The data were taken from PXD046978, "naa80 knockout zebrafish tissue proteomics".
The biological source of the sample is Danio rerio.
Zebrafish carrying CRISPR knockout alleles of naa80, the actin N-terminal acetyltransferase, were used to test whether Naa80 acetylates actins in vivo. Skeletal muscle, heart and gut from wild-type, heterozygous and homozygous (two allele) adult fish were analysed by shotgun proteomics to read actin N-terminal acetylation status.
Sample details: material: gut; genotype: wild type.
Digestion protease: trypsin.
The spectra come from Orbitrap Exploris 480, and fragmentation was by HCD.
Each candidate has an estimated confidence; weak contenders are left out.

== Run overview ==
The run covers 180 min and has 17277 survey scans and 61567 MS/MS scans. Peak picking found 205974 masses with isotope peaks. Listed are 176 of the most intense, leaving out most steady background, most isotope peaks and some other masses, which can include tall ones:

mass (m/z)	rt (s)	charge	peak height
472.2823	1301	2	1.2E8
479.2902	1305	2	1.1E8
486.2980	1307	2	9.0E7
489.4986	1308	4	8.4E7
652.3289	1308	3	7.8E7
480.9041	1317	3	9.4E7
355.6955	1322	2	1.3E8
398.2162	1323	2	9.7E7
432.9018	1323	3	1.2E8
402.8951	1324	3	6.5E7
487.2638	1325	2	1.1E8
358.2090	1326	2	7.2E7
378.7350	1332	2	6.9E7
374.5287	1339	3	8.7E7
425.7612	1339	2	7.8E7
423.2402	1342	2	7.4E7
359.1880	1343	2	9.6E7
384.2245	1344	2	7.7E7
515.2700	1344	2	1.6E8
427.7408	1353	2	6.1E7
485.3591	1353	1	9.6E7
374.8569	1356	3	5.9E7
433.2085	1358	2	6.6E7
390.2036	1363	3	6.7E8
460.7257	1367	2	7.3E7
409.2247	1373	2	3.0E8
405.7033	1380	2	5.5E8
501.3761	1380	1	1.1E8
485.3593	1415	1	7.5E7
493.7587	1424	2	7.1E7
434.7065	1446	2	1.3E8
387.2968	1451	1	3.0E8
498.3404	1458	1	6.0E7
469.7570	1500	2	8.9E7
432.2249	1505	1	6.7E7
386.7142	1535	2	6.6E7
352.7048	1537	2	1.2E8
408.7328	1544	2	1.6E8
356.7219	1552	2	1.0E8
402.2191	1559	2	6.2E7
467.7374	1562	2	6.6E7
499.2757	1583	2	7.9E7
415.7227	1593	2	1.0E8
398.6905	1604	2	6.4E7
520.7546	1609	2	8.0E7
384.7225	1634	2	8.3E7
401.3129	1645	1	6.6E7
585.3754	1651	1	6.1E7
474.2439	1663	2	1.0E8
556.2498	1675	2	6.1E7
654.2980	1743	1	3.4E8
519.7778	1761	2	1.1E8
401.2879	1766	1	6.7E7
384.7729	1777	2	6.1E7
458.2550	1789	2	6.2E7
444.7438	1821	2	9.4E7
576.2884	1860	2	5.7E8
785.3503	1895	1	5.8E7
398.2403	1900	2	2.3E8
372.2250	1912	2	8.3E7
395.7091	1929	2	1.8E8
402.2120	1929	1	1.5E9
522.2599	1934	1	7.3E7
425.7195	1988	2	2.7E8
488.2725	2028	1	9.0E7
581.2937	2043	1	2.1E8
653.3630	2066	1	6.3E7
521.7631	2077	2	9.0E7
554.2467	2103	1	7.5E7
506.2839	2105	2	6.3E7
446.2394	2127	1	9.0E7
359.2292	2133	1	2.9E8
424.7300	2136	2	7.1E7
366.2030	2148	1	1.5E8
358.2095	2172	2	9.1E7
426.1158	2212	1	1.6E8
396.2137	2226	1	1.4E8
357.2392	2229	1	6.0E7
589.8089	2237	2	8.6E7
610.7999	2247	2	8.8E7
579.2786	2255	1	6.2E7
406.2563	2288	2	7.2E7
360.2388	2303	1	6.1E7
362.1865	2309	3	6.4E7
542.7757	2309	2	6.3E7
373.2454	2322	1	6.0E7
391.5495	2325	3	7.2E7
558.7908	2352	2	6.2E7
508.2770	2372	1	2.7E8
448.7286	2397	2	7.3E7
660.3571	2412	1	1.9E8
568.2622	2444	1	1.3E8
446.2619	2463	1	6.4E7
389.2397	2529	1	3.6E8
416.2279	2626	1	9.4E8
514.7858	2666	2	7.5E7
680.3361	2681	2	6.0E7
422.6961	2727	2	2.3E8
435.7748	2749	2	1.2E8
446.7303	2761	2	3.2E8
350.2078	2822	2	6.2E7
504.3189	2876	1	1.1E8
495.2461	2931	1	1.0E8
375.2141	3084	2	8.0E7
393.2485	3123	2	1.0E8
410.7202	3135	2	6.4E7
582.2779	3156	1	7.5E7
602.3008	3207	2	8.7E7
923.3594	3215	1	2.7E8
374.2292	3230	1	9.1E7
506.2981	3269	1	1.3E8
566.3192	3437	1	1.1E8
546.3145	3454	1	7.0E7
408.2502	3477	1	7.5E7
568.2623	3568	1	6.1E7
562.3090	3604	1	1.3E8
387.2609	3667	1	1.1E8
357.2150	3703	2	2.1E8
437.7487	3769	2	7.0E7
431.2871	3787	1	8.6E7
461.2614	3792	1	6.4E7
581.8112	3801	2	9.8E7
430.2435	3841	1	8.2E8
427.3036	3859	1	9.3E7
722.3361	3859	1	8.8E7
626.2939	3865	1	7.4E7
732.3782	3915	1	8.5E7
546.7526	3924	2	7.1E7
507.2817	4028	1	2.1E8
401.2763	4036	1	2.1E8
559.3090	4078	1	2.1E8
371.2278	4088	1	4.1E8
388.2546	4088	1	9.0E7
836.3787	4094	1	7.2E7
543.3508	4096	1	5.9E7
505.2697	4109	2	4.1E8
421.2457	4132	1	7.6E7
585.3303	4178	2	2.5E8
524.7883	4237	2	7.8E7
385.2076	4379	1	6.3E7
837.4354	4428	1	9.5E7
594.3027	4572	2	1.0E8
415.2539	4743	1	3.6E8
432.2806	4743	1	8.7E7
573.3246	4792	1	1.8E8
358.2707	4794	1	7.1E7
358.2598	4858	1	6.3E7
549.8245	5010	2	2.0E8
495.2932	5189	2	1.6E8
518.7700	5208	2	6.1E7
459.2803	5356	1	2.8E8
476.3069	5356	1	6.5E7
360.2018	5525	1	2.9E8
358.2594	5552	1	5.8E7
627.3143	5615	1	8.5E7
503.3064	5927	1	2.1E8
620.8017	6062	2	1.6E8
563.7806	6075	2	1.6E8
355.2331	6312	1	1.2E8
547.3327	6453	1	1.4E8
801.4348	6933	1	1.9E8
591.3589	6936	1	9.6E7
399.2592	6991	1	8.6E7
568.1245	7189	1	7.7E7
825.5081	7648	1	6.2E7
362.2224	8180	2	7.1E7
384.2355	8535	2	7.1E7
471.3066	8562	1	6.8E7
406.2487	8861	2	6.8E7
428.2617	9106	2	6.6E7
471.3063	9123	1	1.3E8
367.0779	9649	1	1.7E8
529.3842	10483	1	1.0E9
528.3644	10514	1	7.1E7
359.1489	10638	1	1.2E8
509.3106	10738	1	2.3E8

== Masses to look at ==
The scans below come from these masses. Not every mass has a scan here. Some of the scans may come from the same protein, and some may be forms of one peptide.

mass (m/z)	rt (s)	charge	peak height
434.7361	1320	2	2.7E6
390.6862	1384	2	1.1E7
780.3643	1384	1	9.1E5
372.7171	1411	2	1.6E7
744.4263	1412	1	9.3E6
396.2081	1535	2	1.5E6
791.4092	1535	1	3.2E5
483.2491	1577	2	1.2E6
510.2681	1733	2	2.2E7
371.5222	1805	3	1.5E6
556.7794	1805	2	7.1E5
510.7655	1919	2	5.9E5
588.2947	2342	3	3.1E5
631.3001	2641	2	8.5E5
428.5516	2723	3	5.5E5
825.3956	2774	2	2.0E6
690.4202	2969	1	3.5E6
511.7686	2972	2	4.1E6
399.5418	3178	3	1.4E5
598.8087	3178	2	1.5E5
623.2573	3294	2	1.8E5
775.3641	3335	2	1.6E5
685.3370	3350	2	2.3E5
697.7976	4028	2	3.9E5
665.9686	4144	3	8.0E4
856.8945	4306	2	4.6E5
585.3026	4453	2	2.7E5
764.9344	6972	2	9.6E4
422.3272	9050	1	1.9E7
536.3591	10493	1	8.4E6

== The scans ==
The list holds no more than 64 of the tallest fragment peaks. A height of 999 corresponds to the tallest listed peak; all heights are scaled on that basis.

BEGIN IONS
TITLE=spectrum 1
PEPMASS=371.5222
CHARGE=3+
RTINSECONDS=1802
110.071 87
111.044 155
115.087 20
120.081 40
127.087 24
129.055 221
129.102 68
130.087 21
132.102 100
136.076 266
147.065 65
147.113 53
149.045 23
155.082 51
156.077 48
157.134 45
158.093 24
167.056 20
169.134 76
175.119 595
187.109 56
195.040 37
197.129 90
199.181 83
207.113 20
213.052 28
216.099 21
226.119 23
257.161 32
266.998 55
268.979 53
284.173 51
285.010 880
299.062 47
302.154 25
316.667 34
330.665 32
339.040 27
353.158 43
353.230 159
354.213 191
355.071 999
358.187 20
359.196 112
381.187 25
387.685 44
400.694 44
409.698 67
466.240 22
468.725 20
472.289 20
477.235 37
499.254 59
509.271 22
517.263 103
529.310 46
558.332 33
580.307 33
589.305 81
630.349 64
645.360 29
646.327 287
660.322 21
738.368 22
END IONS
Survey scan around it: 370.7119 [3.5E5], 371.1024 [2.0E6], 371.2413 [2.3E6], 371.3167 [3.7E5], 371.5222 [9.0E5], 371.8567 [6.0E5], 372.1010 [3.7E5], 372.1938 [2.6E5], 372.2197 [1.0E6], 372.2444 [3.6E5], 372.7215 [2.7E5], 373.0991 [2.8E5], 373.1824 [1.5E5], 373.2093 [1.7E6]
Sequences that fit:
  TNHIGHTGYL: favoured, 80%
Protein: Small ribosomal subunit protein RACK1 (gnb2l1, O42248), if the peptide is right
Interpreted peaks:
132.102 y1
216.099 b2
353.158 b3
466.240 b4
660.322 b6
330.665 b6^2
381.187 b7^2
409.698 b8^2
400.694 b8-18^2
110.071 imm(H)
136.076 imm(Y)

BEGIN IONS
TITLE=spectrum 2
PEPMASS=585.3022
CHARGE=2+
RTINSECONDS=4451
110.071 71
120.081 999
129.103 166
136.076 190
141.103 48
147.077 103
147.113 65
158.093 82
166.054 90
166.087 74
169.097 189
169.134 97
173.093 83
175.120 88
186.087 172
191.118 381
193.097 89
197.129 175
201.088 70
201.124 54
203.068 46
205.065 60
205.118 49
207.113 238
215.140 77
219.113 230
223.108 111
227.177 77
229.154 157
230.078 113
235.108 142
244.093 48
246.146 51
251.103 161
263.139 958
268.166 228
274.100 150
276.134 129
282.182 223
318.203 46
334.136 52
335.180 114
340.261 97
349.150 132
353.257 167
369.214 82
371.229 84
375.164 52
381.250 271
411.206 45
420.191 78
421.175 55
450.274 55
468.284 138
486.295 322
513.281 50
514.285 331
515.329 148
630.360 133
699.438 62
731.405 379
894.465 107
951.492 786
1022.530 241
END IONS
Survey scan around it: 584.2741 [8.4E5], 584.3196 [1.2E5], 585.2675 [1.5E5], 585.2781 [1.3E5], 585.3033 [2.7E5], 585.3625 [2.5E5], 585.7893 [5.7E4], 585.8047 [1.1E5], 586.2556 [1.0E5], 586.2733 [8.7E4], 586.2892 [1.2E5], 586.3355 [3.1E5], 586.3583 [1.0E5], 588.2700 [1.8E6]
Sequences that fit:
  FAGYTDNLIR: secure, 99%
Protein: Small ribosomal subunit protein RACK1 (gnb2l1, O42248)
Interpreted peaks:
175.120 y1
515.329 y4
630.360 y5
731.405 y6
894.465 y7
951.492 y8
1022.530 y9
219.113 b2
276.134 b3
158.093 y1-17
191.118 a2
120.081 imm(F)
136.076 imm(Y)

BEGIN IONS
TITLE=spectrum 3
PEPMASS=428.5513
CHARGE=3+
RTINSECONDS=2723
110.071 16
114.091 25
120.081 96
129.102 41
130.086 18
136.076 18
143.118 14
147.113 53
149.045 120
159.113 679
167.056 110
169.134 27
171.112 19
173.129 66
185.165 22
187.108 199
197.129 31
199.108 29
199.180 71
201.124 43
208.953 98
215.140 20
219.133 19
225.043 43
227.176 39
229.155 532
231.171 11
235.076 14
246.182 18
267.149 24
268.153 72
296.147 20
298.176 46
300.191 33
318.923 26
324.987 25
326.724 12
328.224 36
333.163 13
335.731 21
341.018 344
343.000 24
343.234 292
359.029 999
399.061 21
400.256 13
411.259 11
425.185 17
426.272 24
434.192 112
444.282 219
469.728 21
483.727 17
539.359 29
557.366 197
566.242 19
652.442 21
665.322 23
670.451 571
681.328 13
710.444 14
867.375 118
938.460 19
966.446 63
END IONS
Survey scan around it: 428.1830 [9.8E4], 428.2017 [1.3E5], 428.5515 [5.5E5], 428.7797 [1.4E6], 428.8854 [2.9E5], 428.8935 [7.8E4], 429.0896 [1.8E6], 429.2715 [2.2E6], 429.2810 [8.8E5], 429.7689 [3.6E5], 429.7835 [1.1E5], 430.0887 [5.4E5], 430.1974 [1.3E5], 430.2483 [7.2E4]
Sequences that fit:
  GHSHFVSDVVIS: uncertain, 60%
Protein: Small ribosomal subunit protein RACK1 (gnb2l1, O42248), if the peptide is right
Interpreted peaks:
219.133 y2
566.242 b5
665.322 b6
333.163 b6^2
867.375 b8
434.192 b8^2
966.446 b9
483.727 b9^2
201.124 y2-18
300.191 y3-18
425.185 b8-18^2
110.071 imm(H)
120.081 imm(F)

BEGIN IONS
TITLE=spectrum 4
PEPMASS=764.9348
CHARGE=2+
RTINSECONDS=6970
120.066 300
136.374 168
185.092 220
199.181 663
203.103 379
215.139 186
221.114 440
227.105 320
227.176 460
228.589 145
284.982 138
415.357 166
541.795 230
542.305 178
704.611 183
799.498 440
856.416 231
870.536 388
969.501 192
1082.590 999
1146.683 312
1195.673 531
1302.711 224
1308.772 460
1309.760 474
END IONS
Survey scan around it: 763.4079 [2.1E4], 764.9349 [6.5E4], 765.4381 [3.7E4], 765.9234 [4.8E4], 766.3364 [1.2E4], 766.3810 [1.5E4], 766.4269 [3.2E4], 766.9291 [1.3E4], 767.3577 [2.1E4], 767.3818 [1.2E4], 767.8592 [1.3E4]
Sequences that fit:
  IIVDELRQDIITT: probable, 90%
Protein: Small ribosomal subunit protein RACK1 (gnb2l1, O42248)
Interpreted peaks:
120.066 y1
221.114 y2
1302.711 y11
227.176 b2
1082.590 b9
541.795 b9^2
1195.673 b10
1308.772 b11
203.103 y2-18
199.181 a2
215.139 internal IT

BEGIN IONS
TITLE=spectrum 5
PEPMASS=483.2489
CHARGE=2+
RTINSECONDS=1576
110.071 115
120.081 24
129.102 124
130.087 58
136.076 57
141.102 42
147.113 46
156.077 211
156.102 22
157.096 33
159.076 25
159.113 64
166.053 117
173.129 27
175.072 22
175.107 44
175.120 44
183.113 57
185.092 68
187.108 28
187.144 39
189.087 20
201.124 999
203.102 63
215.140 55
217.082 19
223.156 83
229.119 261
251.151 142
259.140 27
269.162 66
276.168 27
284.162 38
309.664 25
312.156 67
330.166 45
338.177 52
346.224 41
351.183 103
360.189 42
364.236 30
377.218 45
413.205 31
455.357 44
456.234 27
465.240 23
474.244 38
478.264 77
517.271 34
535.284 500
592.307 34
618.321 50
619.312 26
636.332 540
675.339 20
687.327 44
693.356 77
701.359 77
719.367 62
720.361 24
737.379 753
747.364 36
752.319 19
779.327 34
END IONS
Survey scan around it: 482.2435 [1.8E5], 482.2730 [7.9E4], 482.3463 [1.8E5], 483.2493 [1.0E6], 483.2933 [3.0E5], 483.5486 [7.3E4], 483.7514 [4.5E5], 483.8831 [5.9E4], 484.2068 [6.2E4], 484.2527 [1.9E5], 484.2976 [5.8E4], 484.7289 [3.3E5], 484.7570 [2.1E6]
Sequences that fit:
  DLTTGTTTR: secure, 99%
Protein: Small ribosomal subunit protein RACK1 (gnb2l1, O42248)
Interpreted peaks:
175.120 y1
276.168 y2
377.218 y3
478.264 y4
535.284 y5
636.332 y6
737.379 y7
229.119 b2
330.166 b3
259.140 y2-17
360.189 y3-17
517.271 y5-18
618.321 y6-18
619.312 y6-17
309.664 y6-18^2
719.367 y7-18
720.361 y7-17
312.156 b3-18
413.205 b4-18
201.124 a2
474.244 prec-18^2
159.076 internal TG
175.107 internal TT-28
185.092 internal TT-18
187.144 internal LT-28
203.102 internal TT
215.140 internal LT

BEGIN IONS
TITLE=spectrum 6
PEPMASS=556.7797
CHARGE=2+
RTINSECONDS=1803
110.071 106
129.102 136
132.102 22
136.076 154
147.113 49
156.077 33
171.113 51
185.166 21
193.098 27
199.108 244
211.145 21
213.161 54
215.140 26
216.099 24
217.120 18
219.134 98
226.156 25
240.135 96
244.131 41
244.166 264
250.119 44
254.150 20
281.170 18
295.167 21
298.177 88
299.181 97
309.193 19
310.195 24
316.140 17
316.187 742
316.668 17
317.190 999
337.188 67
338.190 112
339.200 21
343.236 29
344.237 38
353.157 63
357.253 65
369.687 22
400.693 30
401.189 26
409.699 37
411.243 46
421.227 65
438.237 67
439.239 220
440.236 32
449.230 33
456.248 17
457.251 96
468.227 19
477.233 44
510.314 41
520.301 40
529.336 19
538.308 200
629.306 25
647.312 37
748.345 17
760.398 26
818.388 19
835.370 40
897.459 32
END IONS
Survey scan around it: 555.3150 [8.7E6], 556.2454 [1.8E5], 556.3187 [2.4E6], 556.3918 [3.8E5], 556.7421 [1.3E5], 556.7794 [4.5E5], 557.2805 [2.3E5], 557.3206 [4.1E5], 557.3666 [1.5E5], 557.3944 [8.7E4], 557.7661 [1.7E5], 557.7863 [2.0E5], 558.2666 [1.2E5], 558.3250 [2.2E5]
Sequences that fit:
  TNHIGHTGYL: uncertain, 60%
Protein: Small ribosomal subunit protein RACK1 (gnb2l1, O42248), if the peptide is right
Interpreted peaks:
132.102 y1
295.167 y2
647.312 y6
760.398 y7
897.459 y8
449.230 y8^2
216.099 b2
353.157 b3
818.388 b8
409.699 b8^2
629.306 y6-18
440.236 y8-18^2
400.693 b8-18^2
401.189 b8-17^2
110.071 imm(H)
136.076 imm(Y)

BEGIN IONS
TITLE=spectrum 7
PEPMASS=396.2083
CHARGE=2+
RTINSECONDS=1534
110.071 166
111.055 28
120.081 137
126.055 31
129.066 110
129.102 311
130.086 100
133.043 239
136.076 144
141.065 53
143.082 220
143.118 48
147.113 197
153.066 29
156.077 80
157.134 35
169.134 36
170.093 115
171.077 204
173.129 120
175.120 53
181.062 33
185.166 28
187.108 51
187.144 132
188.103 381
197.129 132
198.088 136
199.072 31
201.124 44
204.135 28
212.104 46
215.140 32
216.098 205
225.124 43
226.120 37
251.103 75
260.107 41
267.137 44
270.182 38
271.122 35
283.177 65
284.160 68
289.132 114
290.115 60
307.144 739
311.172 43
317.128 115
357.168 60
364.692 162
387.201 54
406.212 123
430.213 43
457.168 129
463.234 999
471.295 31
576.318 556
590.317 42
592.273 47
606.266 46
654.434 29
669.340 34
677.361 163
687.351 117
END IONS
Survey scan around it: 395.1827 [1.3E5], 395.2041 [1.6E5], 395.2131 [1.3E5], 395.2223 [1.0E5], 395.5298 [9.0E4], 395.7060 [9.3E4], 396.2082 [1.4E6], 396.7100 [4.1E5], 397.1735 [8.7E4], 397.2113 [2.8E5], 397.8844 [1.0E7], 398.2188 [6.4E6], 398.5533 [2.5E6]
Sequences that fit:
  NTLGVC[Carbamidomethyl]K: secure, 99%
Protein: Small ribosomal subunit protein RACK1 (gnb2l1, O42248)
Interpreted peaks:
147.113 y1
307.144 y2
406.212 y3
463.234 y4
576.318 y5
677.361 y6
216.098 b2
129.102 y1-18
130.086 y1-17
289.132 y2-18
290.115 y2-17
198.088 b2-18
199.072 b2-17
311.172 b3-18
188.103 a2
387.201 prec-18^2
187.144 internal TL-28
197.129 internal TL-18
215.140 internal TL
260.107 internal VC[Carbamidomethyl]
270.182 internal LGV
317.128 internal GVC[Carbamidomethyl]
430.213 internal LGVC[Carbamidomethyl]
133.043 imm(C(cam))

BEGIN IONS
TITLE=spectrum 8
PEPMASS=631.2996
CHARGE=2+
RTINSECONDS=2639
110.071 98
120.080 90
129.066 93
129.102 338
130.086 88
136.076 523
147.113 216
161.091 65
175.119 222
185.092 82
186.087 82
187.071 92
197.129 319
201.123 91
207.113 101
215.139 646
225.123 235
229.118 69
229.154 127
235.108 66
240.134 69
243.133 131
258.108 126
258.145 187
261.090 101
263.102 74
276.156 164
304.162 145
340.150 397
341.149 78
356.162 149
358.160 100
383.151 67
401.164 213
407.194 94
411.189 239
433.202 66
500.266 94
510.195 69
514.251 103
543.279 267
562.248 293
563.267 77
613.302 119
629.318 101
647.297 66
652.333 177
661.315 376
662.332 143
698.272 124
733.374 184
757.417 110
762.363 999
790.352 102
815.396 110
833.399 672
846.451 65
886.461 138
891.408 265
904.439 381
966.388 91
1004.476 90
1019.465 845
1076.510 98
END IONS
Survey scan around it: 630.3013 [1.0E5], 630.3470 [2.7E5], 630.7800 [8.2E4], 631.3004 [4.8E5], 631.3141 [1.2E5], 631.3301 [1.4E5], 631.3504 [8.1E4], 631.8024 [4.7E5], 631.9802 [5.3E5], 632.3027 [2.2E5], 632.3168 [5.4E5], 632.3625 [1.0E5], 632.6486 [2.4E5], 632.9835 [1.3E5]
Sequences that fit:
  ELDAATVEEER: secure, 99%
Protein: a variant or close relative of Eukaryotic translation initiation factor 4 gamma 3 isoform X1 (eif4g3b, A0AC58IL91)
Interpreted peaks:
175.119 y1
304.162 y2
433.202 y3
562.248 y4
661.315 y5
762.363 y6
833.399 y7
904.439 y8
1019.465 y9
243.133 b2
358.160 b3
815.396 y7-18
225.123 b2-18
340.150 b3-18
411.189 b4-18
215.139 a2
187.071 internal DA
201.123 internal TV
229.118 internal LD
258.108 internal DAA

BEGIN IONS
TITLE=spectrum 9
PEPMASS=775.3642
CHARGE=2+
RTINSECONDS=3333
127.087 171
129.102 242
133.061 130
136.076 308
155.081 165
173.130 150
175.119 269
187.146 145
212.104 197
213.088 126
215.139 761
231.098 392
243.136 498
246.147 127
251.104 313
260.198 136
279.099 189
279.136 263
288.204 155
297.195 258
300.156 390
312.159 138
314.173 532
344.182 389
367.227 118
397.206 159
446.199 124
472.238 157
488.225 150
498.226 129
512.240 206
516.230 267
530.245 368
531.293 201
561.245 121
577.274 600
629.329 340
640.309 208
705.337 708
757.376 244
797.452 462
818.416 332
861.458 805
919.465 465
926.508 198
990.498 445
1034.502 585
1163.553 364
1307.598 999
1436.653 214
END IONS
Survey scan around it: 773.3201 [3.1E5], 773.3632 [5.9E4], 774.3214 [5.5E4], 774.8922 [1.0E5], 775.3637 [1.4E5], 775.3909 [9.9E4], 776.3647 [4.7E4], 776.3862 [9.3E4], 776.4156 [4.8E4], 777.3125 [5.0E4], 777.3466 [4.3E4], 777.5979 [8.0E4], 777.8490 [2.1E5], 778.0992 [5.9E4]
Sequences that fit:
  LEGSEDTLQC[Carbamidomethyl]EIR: secure, 99%
Protein: Uncharacterized protein LOC559844 (dhrs13b.2, A4JYP0)
Interpreted peaks:
175.119 y1
288.204 y2
577.274 y4
705.337 y5
818.416 y6
919.465 y7
1034.502 y8
1163.553 y9
1307.598 y11
1436.653 y12
243.136 b2
300.156 b3
516.230 b5
498.226 b5-18
215.139 a2

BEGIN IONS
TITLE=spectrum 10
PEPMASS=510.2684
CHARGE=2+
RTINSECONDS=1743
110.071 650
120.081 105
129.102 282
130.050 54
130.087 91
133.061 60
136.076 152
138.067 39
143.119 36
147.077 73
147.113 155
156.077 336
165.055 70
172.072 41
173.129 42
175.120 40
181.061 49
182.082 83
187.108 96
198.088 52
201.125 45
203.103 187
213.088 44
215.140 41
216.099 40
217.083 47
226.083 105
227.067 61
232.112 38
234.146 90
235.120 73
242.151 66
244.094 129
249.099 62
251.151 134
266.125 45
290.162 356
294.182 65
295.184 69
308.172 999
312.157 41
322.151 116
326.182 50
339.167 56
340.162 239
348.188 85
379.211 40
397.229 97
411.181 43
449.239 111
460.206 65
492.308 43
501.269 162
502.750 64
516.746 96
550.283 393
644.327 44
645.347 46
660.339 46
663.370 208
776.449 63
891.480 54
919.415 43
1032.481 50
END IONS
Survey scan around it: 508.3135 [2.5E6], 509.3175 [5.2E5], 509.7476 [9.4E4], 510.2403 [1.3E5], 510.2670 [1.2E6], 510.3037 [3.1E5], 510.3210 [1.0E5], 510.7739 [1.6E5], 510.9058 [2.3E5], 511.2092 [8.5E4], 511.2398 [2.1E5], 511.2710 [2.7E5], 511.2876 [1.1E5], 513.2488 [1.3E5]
Sequences that fit:
  QDIITTNSK: probable, 90%
Protein: Small ribosomal subunit protein RACK1 (gnb2l1, O42248)
Interpreted peaks:
147.113 y1
234.146 y2
348.188 y3
449.239 y4
550.283 y5
663.370 y6
776.449 y7
891.480 y8
244.094 b2
129.102 y1-18
130.087 y1-17
645.347 y6-18
226.083 b2-18
227.067 b2-17
339.167 b3-18
216.099 a2
501.269 prec-18^2

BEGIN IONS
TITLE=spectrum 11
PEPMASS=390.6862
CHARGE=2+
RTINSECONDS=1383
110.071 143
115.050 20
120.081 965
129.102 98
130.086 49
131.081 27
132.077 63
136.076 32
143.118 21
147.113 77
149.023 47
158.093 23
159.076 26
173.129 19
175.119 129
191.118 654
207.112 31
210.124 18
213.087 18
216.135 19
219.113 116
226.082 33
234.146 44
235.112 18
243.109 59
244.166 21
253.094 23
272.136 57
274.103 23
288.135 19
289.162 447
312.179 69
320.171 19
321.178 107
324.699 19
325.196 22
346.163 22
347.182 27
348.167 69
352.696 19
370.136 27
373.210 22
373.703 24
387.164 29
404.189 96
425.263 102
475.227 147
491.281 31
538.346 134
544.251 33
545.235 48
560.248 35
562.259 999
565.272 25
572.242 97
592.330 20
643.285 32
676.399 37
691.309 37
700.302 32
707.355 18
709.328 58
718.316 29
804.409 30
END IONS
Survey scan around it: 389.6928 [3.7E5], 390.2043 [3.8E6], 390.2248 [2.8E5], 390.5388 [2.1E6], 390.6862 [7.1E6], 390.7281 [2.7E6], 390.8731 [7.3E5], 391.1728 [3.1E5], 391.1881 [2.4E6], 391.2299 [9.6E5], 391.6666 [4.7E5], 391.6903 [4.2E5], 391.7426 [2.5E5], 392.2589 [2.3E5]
Sequences that fit:
  AFSADNR: secure, 99%
Protein: Small ribosomal subunit protein RACK1 (gnb2l1, O42248)
Interpreted peaks:
175.119 y1
289.162 y2
404.189 y3
475.227 y4
562.259 y5
709.328 y6
219.113 b2
158.093 y1-17
272.136 y2-17
387.164 y3-17
544.251 y5-18
545.235 y5-17
346.163 y6-18^2
288.135 b3-18
191.118 a2
131.081 internal SA-28
159.076 internal SA
274.103 internal SAD
120.081 imm(F)

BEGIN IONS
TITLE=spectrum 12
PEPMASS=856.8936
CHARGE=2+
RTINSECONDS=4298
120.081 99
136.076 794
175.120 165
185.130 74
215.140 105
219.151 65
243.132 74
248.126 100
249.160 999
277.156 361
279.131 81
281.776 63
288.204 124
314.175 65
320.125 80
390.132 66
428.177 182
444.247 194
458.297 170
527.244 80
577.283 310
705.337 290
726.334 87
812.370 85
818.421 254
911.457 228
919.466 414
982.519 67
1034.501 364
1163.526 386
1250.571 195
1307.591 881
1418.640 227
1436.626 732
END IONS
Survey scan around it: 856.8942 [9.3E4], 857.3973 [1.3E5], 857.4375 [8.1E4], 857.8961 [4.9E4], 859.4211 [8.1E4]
Relative to scan 9, the neutral mass is about 163.06 Da heavier. The peaks in common include scan 9's y4, y5, y6, y7, y8, y9, y11 and y12.
Sequences that fit:
  YLEGSEDTLQC[Carbamidomethyl]EIR: secure, 99%
Protein: Uncharacterized protein LOC559844 (dhrs13b.2, A4JYP0)
Interpreted peaks:
175.120 y1
288.204 y2
577.283 y4
705.337 y5
818.421 y6
919.466 y7
1034.501 y8
1163.526 y9
1250.571 y10
1307.591 y11
1436.626 y12
277.156 b2
1418.640 y12-18
249.160 a2
215.140 internal TL
136.076 imm(Y)

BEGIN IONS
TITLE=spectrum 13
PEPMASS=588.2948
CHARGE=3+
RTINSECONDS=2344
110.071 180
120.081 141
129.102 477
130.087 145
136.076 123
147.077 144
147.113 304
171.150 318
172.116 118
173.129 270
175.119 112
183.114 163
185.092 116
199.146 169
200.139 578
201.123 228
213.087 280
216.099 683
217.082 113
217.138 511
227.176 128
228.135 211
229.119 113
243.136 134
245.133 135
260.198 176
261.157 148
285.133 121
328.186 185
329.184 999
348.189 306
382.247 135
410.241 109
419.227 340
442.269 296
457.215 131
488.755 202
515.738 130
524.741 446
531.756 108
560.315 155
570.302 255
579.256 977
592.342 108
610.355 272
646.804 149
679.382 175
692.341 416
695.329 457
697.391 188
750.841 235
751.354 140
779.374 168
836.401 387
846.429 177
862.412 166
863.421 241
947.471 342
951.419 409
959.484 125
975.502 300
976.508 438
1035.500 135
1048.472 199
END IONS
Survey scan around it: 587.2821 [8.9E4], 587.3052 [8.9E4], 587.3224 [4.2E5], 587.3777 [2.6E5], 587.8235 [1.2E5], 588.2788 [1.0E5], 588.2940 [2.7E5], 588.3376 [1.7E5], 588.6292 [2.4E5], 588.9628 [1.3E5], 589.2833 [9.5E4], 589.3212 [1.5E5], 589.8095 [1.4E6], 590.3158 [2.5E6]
Sequences that fit:
  LNTVTVSPDGSLC[Carbamidomethyl]ASGGK: secure, 99%
Protein: Small ribosomal subunit protein RACK1 (gnb2l1, O42248)
Interpreted peaks:
147.113 y1
261.157 y3
348.189 y4
419.227 y5
579.256 y6
692.341 y7
779.374 y8
836.401 y9
951.419 y10
1048.472 y11
524.741 y11^2
228.135 b2
329.184 b3
129.102 y1-18
130.087 y1-17
515.738 y11-18^2
410.241 b4-18
610.355 b6-18
697.391 b7-18
200.139 a2
173.129 internal TV-28
183.114 internal TV-18
185.092 internal SP
201.123 internal TV
213.087 internal PD
216.099 internal NT

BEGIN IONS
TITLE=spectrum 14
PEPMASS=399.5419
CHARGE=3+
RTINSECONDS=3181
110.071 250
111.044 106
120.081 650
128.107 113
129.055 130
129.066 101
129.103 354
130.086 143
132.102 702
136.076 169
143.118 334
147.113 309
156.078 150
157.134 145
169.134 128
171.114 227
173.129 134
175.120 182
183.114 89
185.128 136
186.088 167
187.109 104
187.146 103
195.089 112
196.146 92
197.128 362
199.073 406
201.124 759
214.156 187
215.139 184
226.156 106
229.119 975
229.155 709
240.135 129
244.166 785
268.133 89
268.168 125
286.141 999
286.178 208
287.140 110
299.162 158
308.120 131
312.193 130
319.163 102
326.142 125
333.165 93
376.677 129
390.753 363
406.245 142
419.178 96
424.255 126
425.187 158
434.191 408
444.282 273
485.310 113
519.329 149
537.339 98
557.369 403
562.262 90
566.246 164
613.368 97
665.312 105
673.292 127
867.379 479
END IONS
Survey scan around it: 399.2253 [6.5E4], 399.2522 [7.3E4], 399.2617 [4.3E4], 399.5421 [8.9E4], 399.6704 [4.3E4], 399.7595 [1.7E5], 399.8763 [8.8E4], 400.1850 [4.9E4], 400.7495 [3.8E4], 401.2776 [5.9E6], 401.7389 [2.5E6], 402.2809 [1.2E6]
Sequences that fit:
  GHSHFVSDVVI: secure, 99%
Protein: Small ribosomal subunit protein RACK1 (gnb2l1, O42248)
Interpreted peaks:
132.102 y1
195.089 b2
419.178 b4
566.246 b5
665.312 b6
333.165 b6^2
376.677 b7^2
867.379 b8
434.191 b8^2
425.187 b8-18^2
110.071 imm(H)
120.081 imm(F)

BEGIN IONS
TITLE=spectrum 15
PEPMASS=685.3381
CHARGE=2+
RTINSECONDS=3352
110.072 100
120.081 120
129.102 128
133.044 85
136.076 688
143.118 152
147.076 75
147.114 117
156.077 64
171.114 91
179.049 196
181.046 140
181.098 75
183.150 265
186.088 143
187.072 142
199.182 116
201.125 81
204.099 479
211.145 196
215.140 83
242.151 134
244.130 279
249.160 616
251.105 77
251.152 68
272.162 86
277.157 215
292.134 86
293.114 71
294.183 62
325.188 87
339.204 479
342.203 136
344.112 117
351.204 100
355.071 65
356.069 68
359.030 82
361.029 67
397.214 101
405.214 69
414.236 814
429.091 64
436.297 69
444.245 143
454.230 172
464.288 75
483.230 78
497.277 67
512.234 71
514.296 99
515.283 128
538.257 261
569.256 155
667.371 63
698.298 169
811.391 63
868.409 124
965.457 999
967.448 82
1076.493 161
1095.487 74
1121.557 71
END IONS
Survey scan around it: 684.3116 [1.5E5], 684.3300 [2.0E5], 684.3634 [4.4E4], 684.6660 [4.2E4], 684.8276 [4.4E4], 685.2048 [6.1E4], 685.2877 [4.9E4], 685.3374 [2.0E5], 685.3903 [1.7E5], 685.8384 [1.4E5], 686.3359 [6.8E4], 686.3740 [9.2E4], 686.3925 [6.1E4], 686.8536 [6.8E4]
Sequences that fit:
  YLQPGLEDSGYK: secure, 99%
Protein: Uncharacterized protein LOC559844 (dhrs13b.2, A4JYP0)
Interpreted peaks:
147.114 y1
454.230 y4
569.256 y5
698.298 y6
811.391 y7
868.409 y8
965.457 y9
483.230 y9^2
277.157 b2
405.214 b3
129.102 y1-18
1076.493 y10-17
538.257 y10-18^2
249.160 a2
339.204 internal LQP
512.234 internal PGLED
136.076 imm(Y)

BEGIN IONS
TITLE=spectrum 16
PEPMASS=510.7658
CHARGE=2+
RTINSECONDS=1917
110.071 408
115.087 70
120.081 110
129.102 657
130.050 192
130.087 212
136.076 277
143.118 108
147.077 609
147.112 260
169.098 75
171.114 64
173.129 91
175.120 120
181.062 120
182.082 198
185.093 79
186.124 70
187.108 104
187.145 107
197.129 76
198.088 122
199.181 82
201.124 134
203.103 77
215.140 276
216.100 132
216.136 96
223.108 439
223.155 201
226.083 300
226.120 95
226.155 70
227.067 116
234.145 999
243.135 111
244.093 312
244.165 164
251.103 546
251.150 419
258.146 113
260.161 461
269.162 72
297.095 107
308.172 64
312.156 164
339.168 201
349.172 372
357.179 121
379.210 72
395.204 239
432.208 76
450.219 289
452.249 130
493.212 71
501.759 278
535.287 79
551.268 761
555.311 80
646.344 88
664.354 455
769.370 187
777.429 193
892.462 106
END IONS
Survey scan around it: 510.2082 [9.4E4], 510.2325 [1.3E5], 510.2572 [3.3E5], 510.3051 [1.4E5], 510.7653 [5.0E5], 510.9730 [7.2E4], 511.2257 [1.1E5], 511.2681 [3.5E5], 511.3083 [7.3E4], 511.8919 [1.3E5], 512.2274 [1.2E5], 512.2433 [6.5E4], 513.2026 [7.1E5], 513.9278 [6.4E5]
Relative to scan 10, this peptide measures about 0.99 Da heavier. The peaks in common include that scan's b2, y1 and y2. Shifted by that mass: that scan's y5 to 551.268, y6 to 664.354, y7 to 777.429, y8 to 892.462.
Sequences that fit:
  QDIITTN[Deamidated]SK: secure, 99%
Protein: Small ribosomal subunit protein RACK1 (gnb2l1, O42248)
Interpreted peaks:
147.112 y1
234.145 y2
349.172 y3
450.219 y4
551.268 y5
664.354 y6
777.429 y7
892.462 y8
244.093 b2
357.179 b3
129.102 y1-18
130.087 y1-17
216.136 y2-18
432.208 y4-18
646.344 y6-18
226.083 b2-18
227.067 b2-17
339.168 b3-18
452.249 b4-18
769.370 b7-18
216.100 a2
501.759 prec-18^2
185.093 internal TT-18
187.145 internal IT-28
197.129 internal IT-18
203.103 internal TT
215.140 internal IT

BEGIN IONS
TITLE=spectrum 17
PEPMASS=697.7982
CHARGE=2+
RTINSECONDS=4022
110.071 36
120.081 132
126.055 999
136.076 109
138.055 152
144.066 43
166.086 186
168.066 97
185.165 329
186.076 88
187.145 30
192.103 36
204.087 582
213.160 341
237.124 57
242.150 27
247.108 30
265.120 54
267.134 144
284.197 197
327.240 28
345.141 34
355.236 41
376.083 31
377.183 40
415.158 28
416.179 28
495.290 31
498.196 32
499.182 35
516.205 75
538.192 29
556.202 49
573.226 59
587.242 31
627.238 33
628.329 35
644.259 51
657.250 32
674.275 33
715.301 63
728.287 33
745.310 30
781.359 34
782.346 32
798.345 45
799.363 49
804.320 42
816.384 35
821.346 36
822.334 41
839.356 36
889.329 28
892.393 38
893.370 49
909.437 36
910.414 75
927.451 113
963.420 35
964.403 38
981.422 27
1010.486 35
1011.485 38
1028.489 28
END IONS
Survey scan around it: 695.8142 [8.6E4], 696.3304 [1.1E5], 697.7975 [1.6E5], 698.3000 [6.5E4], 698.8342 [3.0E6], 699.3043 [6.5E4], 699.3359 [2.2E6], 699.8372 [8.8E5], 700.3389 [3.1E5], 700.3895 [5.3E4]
Sequences that fit:
  YTIQDDSHTEW: outside chance, 35%
Protein: Small ribosomal subunit protein RACK1 (gnb2l1, O42248), if the peptide is right
Interpreted peaks:
889.329 y7
265.120 b2
247.108 b2-18
587.242 b10-17^2
237.124 a2
110.071 imm(H)
136.076 imm(Y)

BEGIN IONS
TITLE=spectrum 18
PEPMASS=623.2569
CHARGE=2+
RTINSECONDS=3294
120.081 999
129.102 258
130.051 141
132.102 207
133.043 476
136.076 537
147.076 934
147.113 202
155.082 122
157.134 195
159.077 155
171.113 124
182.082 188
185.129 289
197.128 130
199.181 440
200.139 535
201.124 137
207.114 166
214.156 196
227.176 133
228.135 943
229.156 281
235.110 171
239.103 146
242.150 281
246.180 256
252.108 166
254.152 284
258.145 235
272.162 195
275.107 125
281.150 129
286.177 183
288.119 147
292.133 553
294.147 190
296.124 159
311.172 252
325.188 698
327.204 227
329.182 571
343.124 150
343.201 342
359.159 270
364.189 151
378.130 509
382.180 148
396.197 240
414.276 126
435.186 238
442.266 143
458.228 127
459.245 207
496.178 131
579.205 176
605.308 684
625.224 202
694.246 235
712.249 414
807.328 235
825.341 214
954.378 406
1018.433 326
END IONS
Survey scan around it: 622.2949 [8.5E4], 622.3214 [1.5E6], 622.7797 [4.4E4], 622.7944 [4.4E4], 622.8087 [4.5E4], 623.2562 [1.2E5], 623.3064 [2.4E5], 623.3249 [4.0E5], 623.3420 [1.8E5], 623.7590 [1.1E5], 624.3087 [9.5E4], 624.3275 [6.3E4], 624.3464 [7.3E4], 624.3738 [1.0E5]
Sequences that fit:
  NHDEESLEC[Carbamidomethyl]L: probable, 90%
Protein: Eukaryotic translation initiation factor 4 gamma 3 isoform X1 (eif4g3b, A0AC58IL91)
Interpreted peaks:
132.102 y1
292.133 y2
252.108 b2
496.178 b4
625.224 b5
712.249 b6
825.341 b7
954.378 b8
694.246 b6-18
807.328 b7-18
133.043 imm(C(cam))

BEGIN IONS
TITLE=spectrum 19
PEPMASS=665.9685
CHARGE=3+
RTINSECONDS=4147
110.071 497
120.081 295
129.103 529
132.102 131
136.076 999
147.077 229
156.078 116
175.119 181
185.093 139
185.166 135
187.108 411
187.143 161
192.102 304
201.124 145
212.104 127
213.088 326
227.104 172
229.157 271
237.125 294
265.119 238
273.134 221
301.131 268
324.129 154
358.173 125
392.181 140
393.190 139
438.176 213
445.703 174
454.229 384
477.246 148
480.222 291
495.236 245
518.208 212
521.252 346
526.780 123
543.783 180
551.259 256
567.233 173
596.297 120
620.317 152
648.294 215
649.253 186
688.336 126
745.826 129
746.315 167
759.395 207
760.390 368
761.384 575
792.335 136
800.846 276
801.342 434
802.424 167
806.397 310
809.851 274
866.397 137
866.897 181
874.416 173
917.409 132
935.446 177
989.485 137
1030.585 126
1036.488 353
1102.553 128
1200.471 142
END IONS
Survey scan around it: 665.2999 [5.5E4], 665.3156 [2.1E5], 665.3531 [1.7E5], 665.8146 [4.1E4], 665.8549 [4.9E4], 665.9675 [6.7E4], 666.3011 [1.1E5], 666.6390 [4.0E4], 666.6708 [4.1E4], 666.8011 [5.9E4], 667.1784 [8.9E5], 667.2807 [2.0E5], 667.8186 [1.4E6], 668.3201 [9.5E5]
Sequences that fit:
  YTIQDDSHTEWVSC[Carbamidomethyl]VR: secure, 99%
Protein: Small ribosomal subunit protein RACK1 (gnb2l1, O42248)
Interpreted peaks:
175.119 y1
521.252 y4
620.317 y5
806.397 y6
935.446 y7
1036.488 y8
745.826 y12^2
809.851 y13^2
866.397 y14^2
265.119 b2
800.846 y13-18^2
801.342 y13-17^2
237.125 a2
110.071 imm(H)
136.076 imm(Y)
866.897 y14^2 isotope

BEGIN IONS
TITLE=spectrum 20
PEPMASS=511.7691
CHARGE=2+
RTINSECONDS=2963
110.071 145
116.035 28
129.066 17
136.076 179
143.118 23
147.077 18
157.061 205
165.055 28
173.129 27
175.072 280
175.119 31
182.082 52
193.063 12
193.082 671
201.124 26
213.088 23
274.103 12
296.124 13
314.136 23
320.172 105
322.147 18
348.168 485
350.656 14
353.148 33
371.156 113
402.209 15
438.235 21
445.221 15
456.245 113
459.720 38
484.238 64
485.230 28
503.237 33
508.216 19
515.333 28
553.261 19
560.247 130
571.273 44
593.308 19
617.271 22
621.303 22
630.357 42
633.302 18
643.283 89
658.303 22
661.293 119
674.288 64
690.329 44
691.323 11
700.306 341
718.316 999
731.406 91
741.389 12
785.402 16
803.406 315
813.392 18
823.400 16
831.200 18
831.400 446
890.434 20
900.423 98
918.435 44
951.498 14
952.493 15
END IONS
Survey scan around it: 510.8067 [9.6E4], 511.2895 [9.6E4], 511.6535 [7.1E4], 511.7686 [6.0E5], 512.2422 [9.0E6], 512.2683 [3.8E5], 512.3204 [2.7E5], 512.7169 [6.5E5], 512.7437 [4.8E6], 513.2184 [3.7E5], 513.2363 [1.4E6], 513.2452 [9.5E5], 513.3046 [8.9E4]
Relative to scan 2, this peptide measures about 147.07 Da lighter. Shared peaks include that scan's y1, y4, y5, y6 and y8. Moved by the same mass: scan 2's b3 to 129.066 (b2 here).
Sequences that fit:
  AGYTDNLIR: favoured, 75%
Protein: Small ribosomal subunit protein RACK1 (gnb2l1, O42248), if the peptide is right
Interpreted peaks:
175.119 y1
515.333 y4
630.357 y5
731.406 y6
951.498 y8
129.066 b2
456.245 internal DNLI
136.076 imm(Y)
952.493 y8 isotope

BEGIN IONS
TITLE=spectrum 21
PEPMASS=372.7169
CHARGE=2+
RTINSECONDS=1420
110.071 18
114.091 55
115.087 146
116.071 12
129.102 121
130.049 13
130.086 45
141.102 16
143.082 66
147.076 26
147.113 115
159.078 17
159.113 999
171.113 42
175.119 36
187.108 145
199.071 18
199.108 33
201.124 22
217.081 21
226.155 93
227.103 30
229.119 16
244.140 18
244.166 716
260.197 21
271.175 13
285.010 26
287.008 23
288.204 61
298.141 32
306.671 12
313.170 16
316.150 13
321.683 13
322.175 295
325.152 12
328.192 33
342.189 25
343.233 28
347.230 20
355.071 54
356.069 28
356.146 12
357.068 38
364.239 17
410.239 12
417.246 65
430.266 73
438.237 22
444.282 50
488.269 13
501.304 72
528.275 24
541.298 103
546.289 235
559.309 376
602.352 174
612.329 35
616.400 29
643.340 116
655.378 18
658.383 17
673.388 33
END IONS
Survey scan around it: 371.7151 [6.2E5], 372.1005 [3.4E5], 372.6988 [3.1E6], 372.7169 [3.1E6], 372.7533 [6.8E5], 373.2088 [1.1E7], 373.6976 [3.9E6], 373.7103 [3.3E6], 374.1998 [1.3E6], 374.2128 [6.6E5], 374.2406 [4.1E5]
Sequences that fit:
  AATGPSIK: secure, 99%
Protein: Small ribosomal subunit protein RACK1 (gnb2l1, O42248)
Interpreted peaks:
147.113 y1
260.197 y2
347.230 y3
444.282 y4
501.304 y5
602.352 y6
673.388 y7
143.082 b2
129.102 y1-18
130.086 y1-17
655.378 y7-18
328.192 y7-18^2
115.087 a2

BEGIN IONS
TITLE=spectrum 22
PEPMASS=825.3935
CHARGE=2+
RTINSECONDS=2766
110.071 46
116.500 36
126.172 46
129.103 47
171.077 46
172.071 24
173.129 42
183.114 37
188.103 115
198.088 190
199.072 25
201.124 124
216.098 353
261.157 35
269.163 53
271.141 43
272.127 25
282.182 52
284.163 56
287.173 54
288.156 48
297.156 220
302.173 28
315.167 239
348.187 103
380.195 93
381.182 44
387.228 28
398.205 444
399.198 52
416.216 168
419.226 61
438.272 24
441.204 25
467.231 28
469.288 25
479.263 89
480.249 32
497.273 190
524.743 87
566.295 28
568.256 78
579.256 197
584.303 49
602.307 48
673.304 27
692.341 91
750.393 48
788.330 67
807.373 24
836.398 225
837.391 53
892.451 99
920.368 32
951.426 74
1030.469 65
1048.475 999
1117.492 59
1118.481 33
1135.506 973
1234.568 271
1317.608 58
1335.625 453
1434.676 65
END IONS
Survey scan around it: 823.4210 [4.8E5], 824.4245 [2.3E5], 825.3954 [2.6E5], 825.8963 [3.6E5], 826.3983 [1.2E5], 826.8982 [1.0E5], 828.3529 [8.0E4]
Against scan 13, this peptide measures about 113.09 Da lighter. Recurring here: that scan's y4, y5, y6, y7, y9, y10, y11 and y11^2. Moved by the same mass: that scan's b3 to 216.098 (b2 here).
Sequences that fit:
  NTVTVSPDGSLC[Carbamidomethyl]ASGGK: secure, 99%
Protein: Small ribosomal subunit protein RACK1 (gnb2l1, O42248)
Interpreted peaks:
261.157 y3
348.187 y4
419.226 y5
579.256 y6
692.341 y7
836.398 y9
951.426 y10
1048.475 y11
524.743 y11^2
1135.506 y12
568.256 y12^2
1234.568 y13
1335.625 y14
1434.676 y15
216.098 b2
315.167 b3
416.216 b4
129.103 y1-18
381.182 y8-18^2
1030.469 y11-18
1117.492 y12-18
1118.481 y12-17
1317.608 y14-18
198.088 b2-18
199.072 b2-17
297.156 b3-18
398.205 b4-18
497.273 b5-18
584.303 b6-18
188.103 a2
287.173 a3
173.129 internal TV-28
183.114 internal TV-18
201.124 internal TV
284.163 internal VSP
288.156 internal TVS
302.173 internal TVT

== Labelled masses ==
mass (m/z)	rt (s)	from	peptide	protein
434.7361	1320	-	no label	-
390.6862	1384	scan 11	AFSADNR	gnb2l1
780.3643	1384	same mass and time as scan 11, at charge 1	AFSADNR	gnb2l1
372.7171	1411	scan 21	AATGPSIK	gnb2l1
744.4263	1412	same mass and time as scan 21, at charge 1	AATGPSIK	gnb2l1
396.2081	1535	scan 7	NTLGVC[Carbamidomethyl]K	gnb2l1
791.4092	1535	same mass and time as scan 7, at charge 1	NTLGVC[Carbamidomethyl]K	gnb2l1
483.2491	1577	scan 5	DLTTGTTTR	gnb2l1
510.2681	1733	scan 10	QDIITTNSK	gnb2l1
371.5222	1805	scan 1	TNHIGHTGYL (uncertain)	gnb2l1, if the peptide is right
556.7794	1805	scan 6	TNHIGHTGYL (uncertain)	gnb2l1, if the peptide is right
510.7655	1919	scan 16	QDIITTN[Deamidated]SK	gnb2l1
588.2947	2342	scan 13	LNTVTVSPDGSLC[Carbamidomethyl]ASGGK	gnb2l1
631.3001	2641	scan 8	ELDAATVEEER	a variant or close relative of eif4g3b
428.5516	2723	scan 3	GHSHFVSDVVIS (uncertain)	gnb2l1, if the peptide is right
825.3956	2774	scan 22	NTVTVSPDGSLC[Carbamidomethyl]ASGGK	gnb2l1
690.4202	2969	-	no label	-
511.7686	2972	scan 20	AGYTDNLIR (uncertain)	gnb2l1, if the peptide is right
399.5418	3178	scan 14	GHSHFVSDVVI	gnb2l1
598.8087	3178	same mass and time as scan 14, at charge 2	GHSHFVSDVVI	gnb2l1
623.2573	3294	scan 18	NHDEESLEC[Carbamidomethyl]L	eif4g3b
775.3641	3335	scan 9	LEGSEDTLQC[Carbamidomethyl]EIR	dhrs13b.2
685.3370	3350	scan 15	YLQPGLEDSGYK	dhrs13b.2
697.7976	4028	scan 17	YTIQDDSHTEW (only a guess)	gnb2l1, if the peptide is right
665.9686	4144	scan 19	YTIQDDSHTEWVSC[Carbamidomethyl]VR	gnb2l1
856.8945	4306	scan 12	YLEGSEDTLQC[Carbamidomethyl]EIR	dhrs13b.2
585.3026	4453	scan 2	FAGYTDNLIR	gnb2l1
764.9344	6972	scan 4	IIVDELRQDIITT	gnb2l1
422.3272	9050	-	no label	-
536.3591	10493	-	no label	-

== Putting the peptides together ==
- Scans 2, 4, 5, 7, 10, 11, 13, 14, 16, 19, 21 and 22: 11 peptides of Small ribosomal subunit protein RACK1 (gnb2l1, O42248). These scans cover residues 61-71, 91-99, 112-118, 133-155, 195-212, 250-257, 265-280 and 299-308 of its 317 residues. Scans 1, 3, 6, 17 and 20 may belong here too.
- Scans 8 and 18: 2 peptides of Eukaryotic translation initiation factor 4 gamma 3 isoform X1 (eif4g3b, A0AC58IL91) or of its close relatives.
- Scans 9, 12 and 15: 3 peptides of Uncharacterized protein LOC559844 (dhrs13b.2, A4JYP0). These scans cover residues 95-108 and 363-374 of its 436 residues.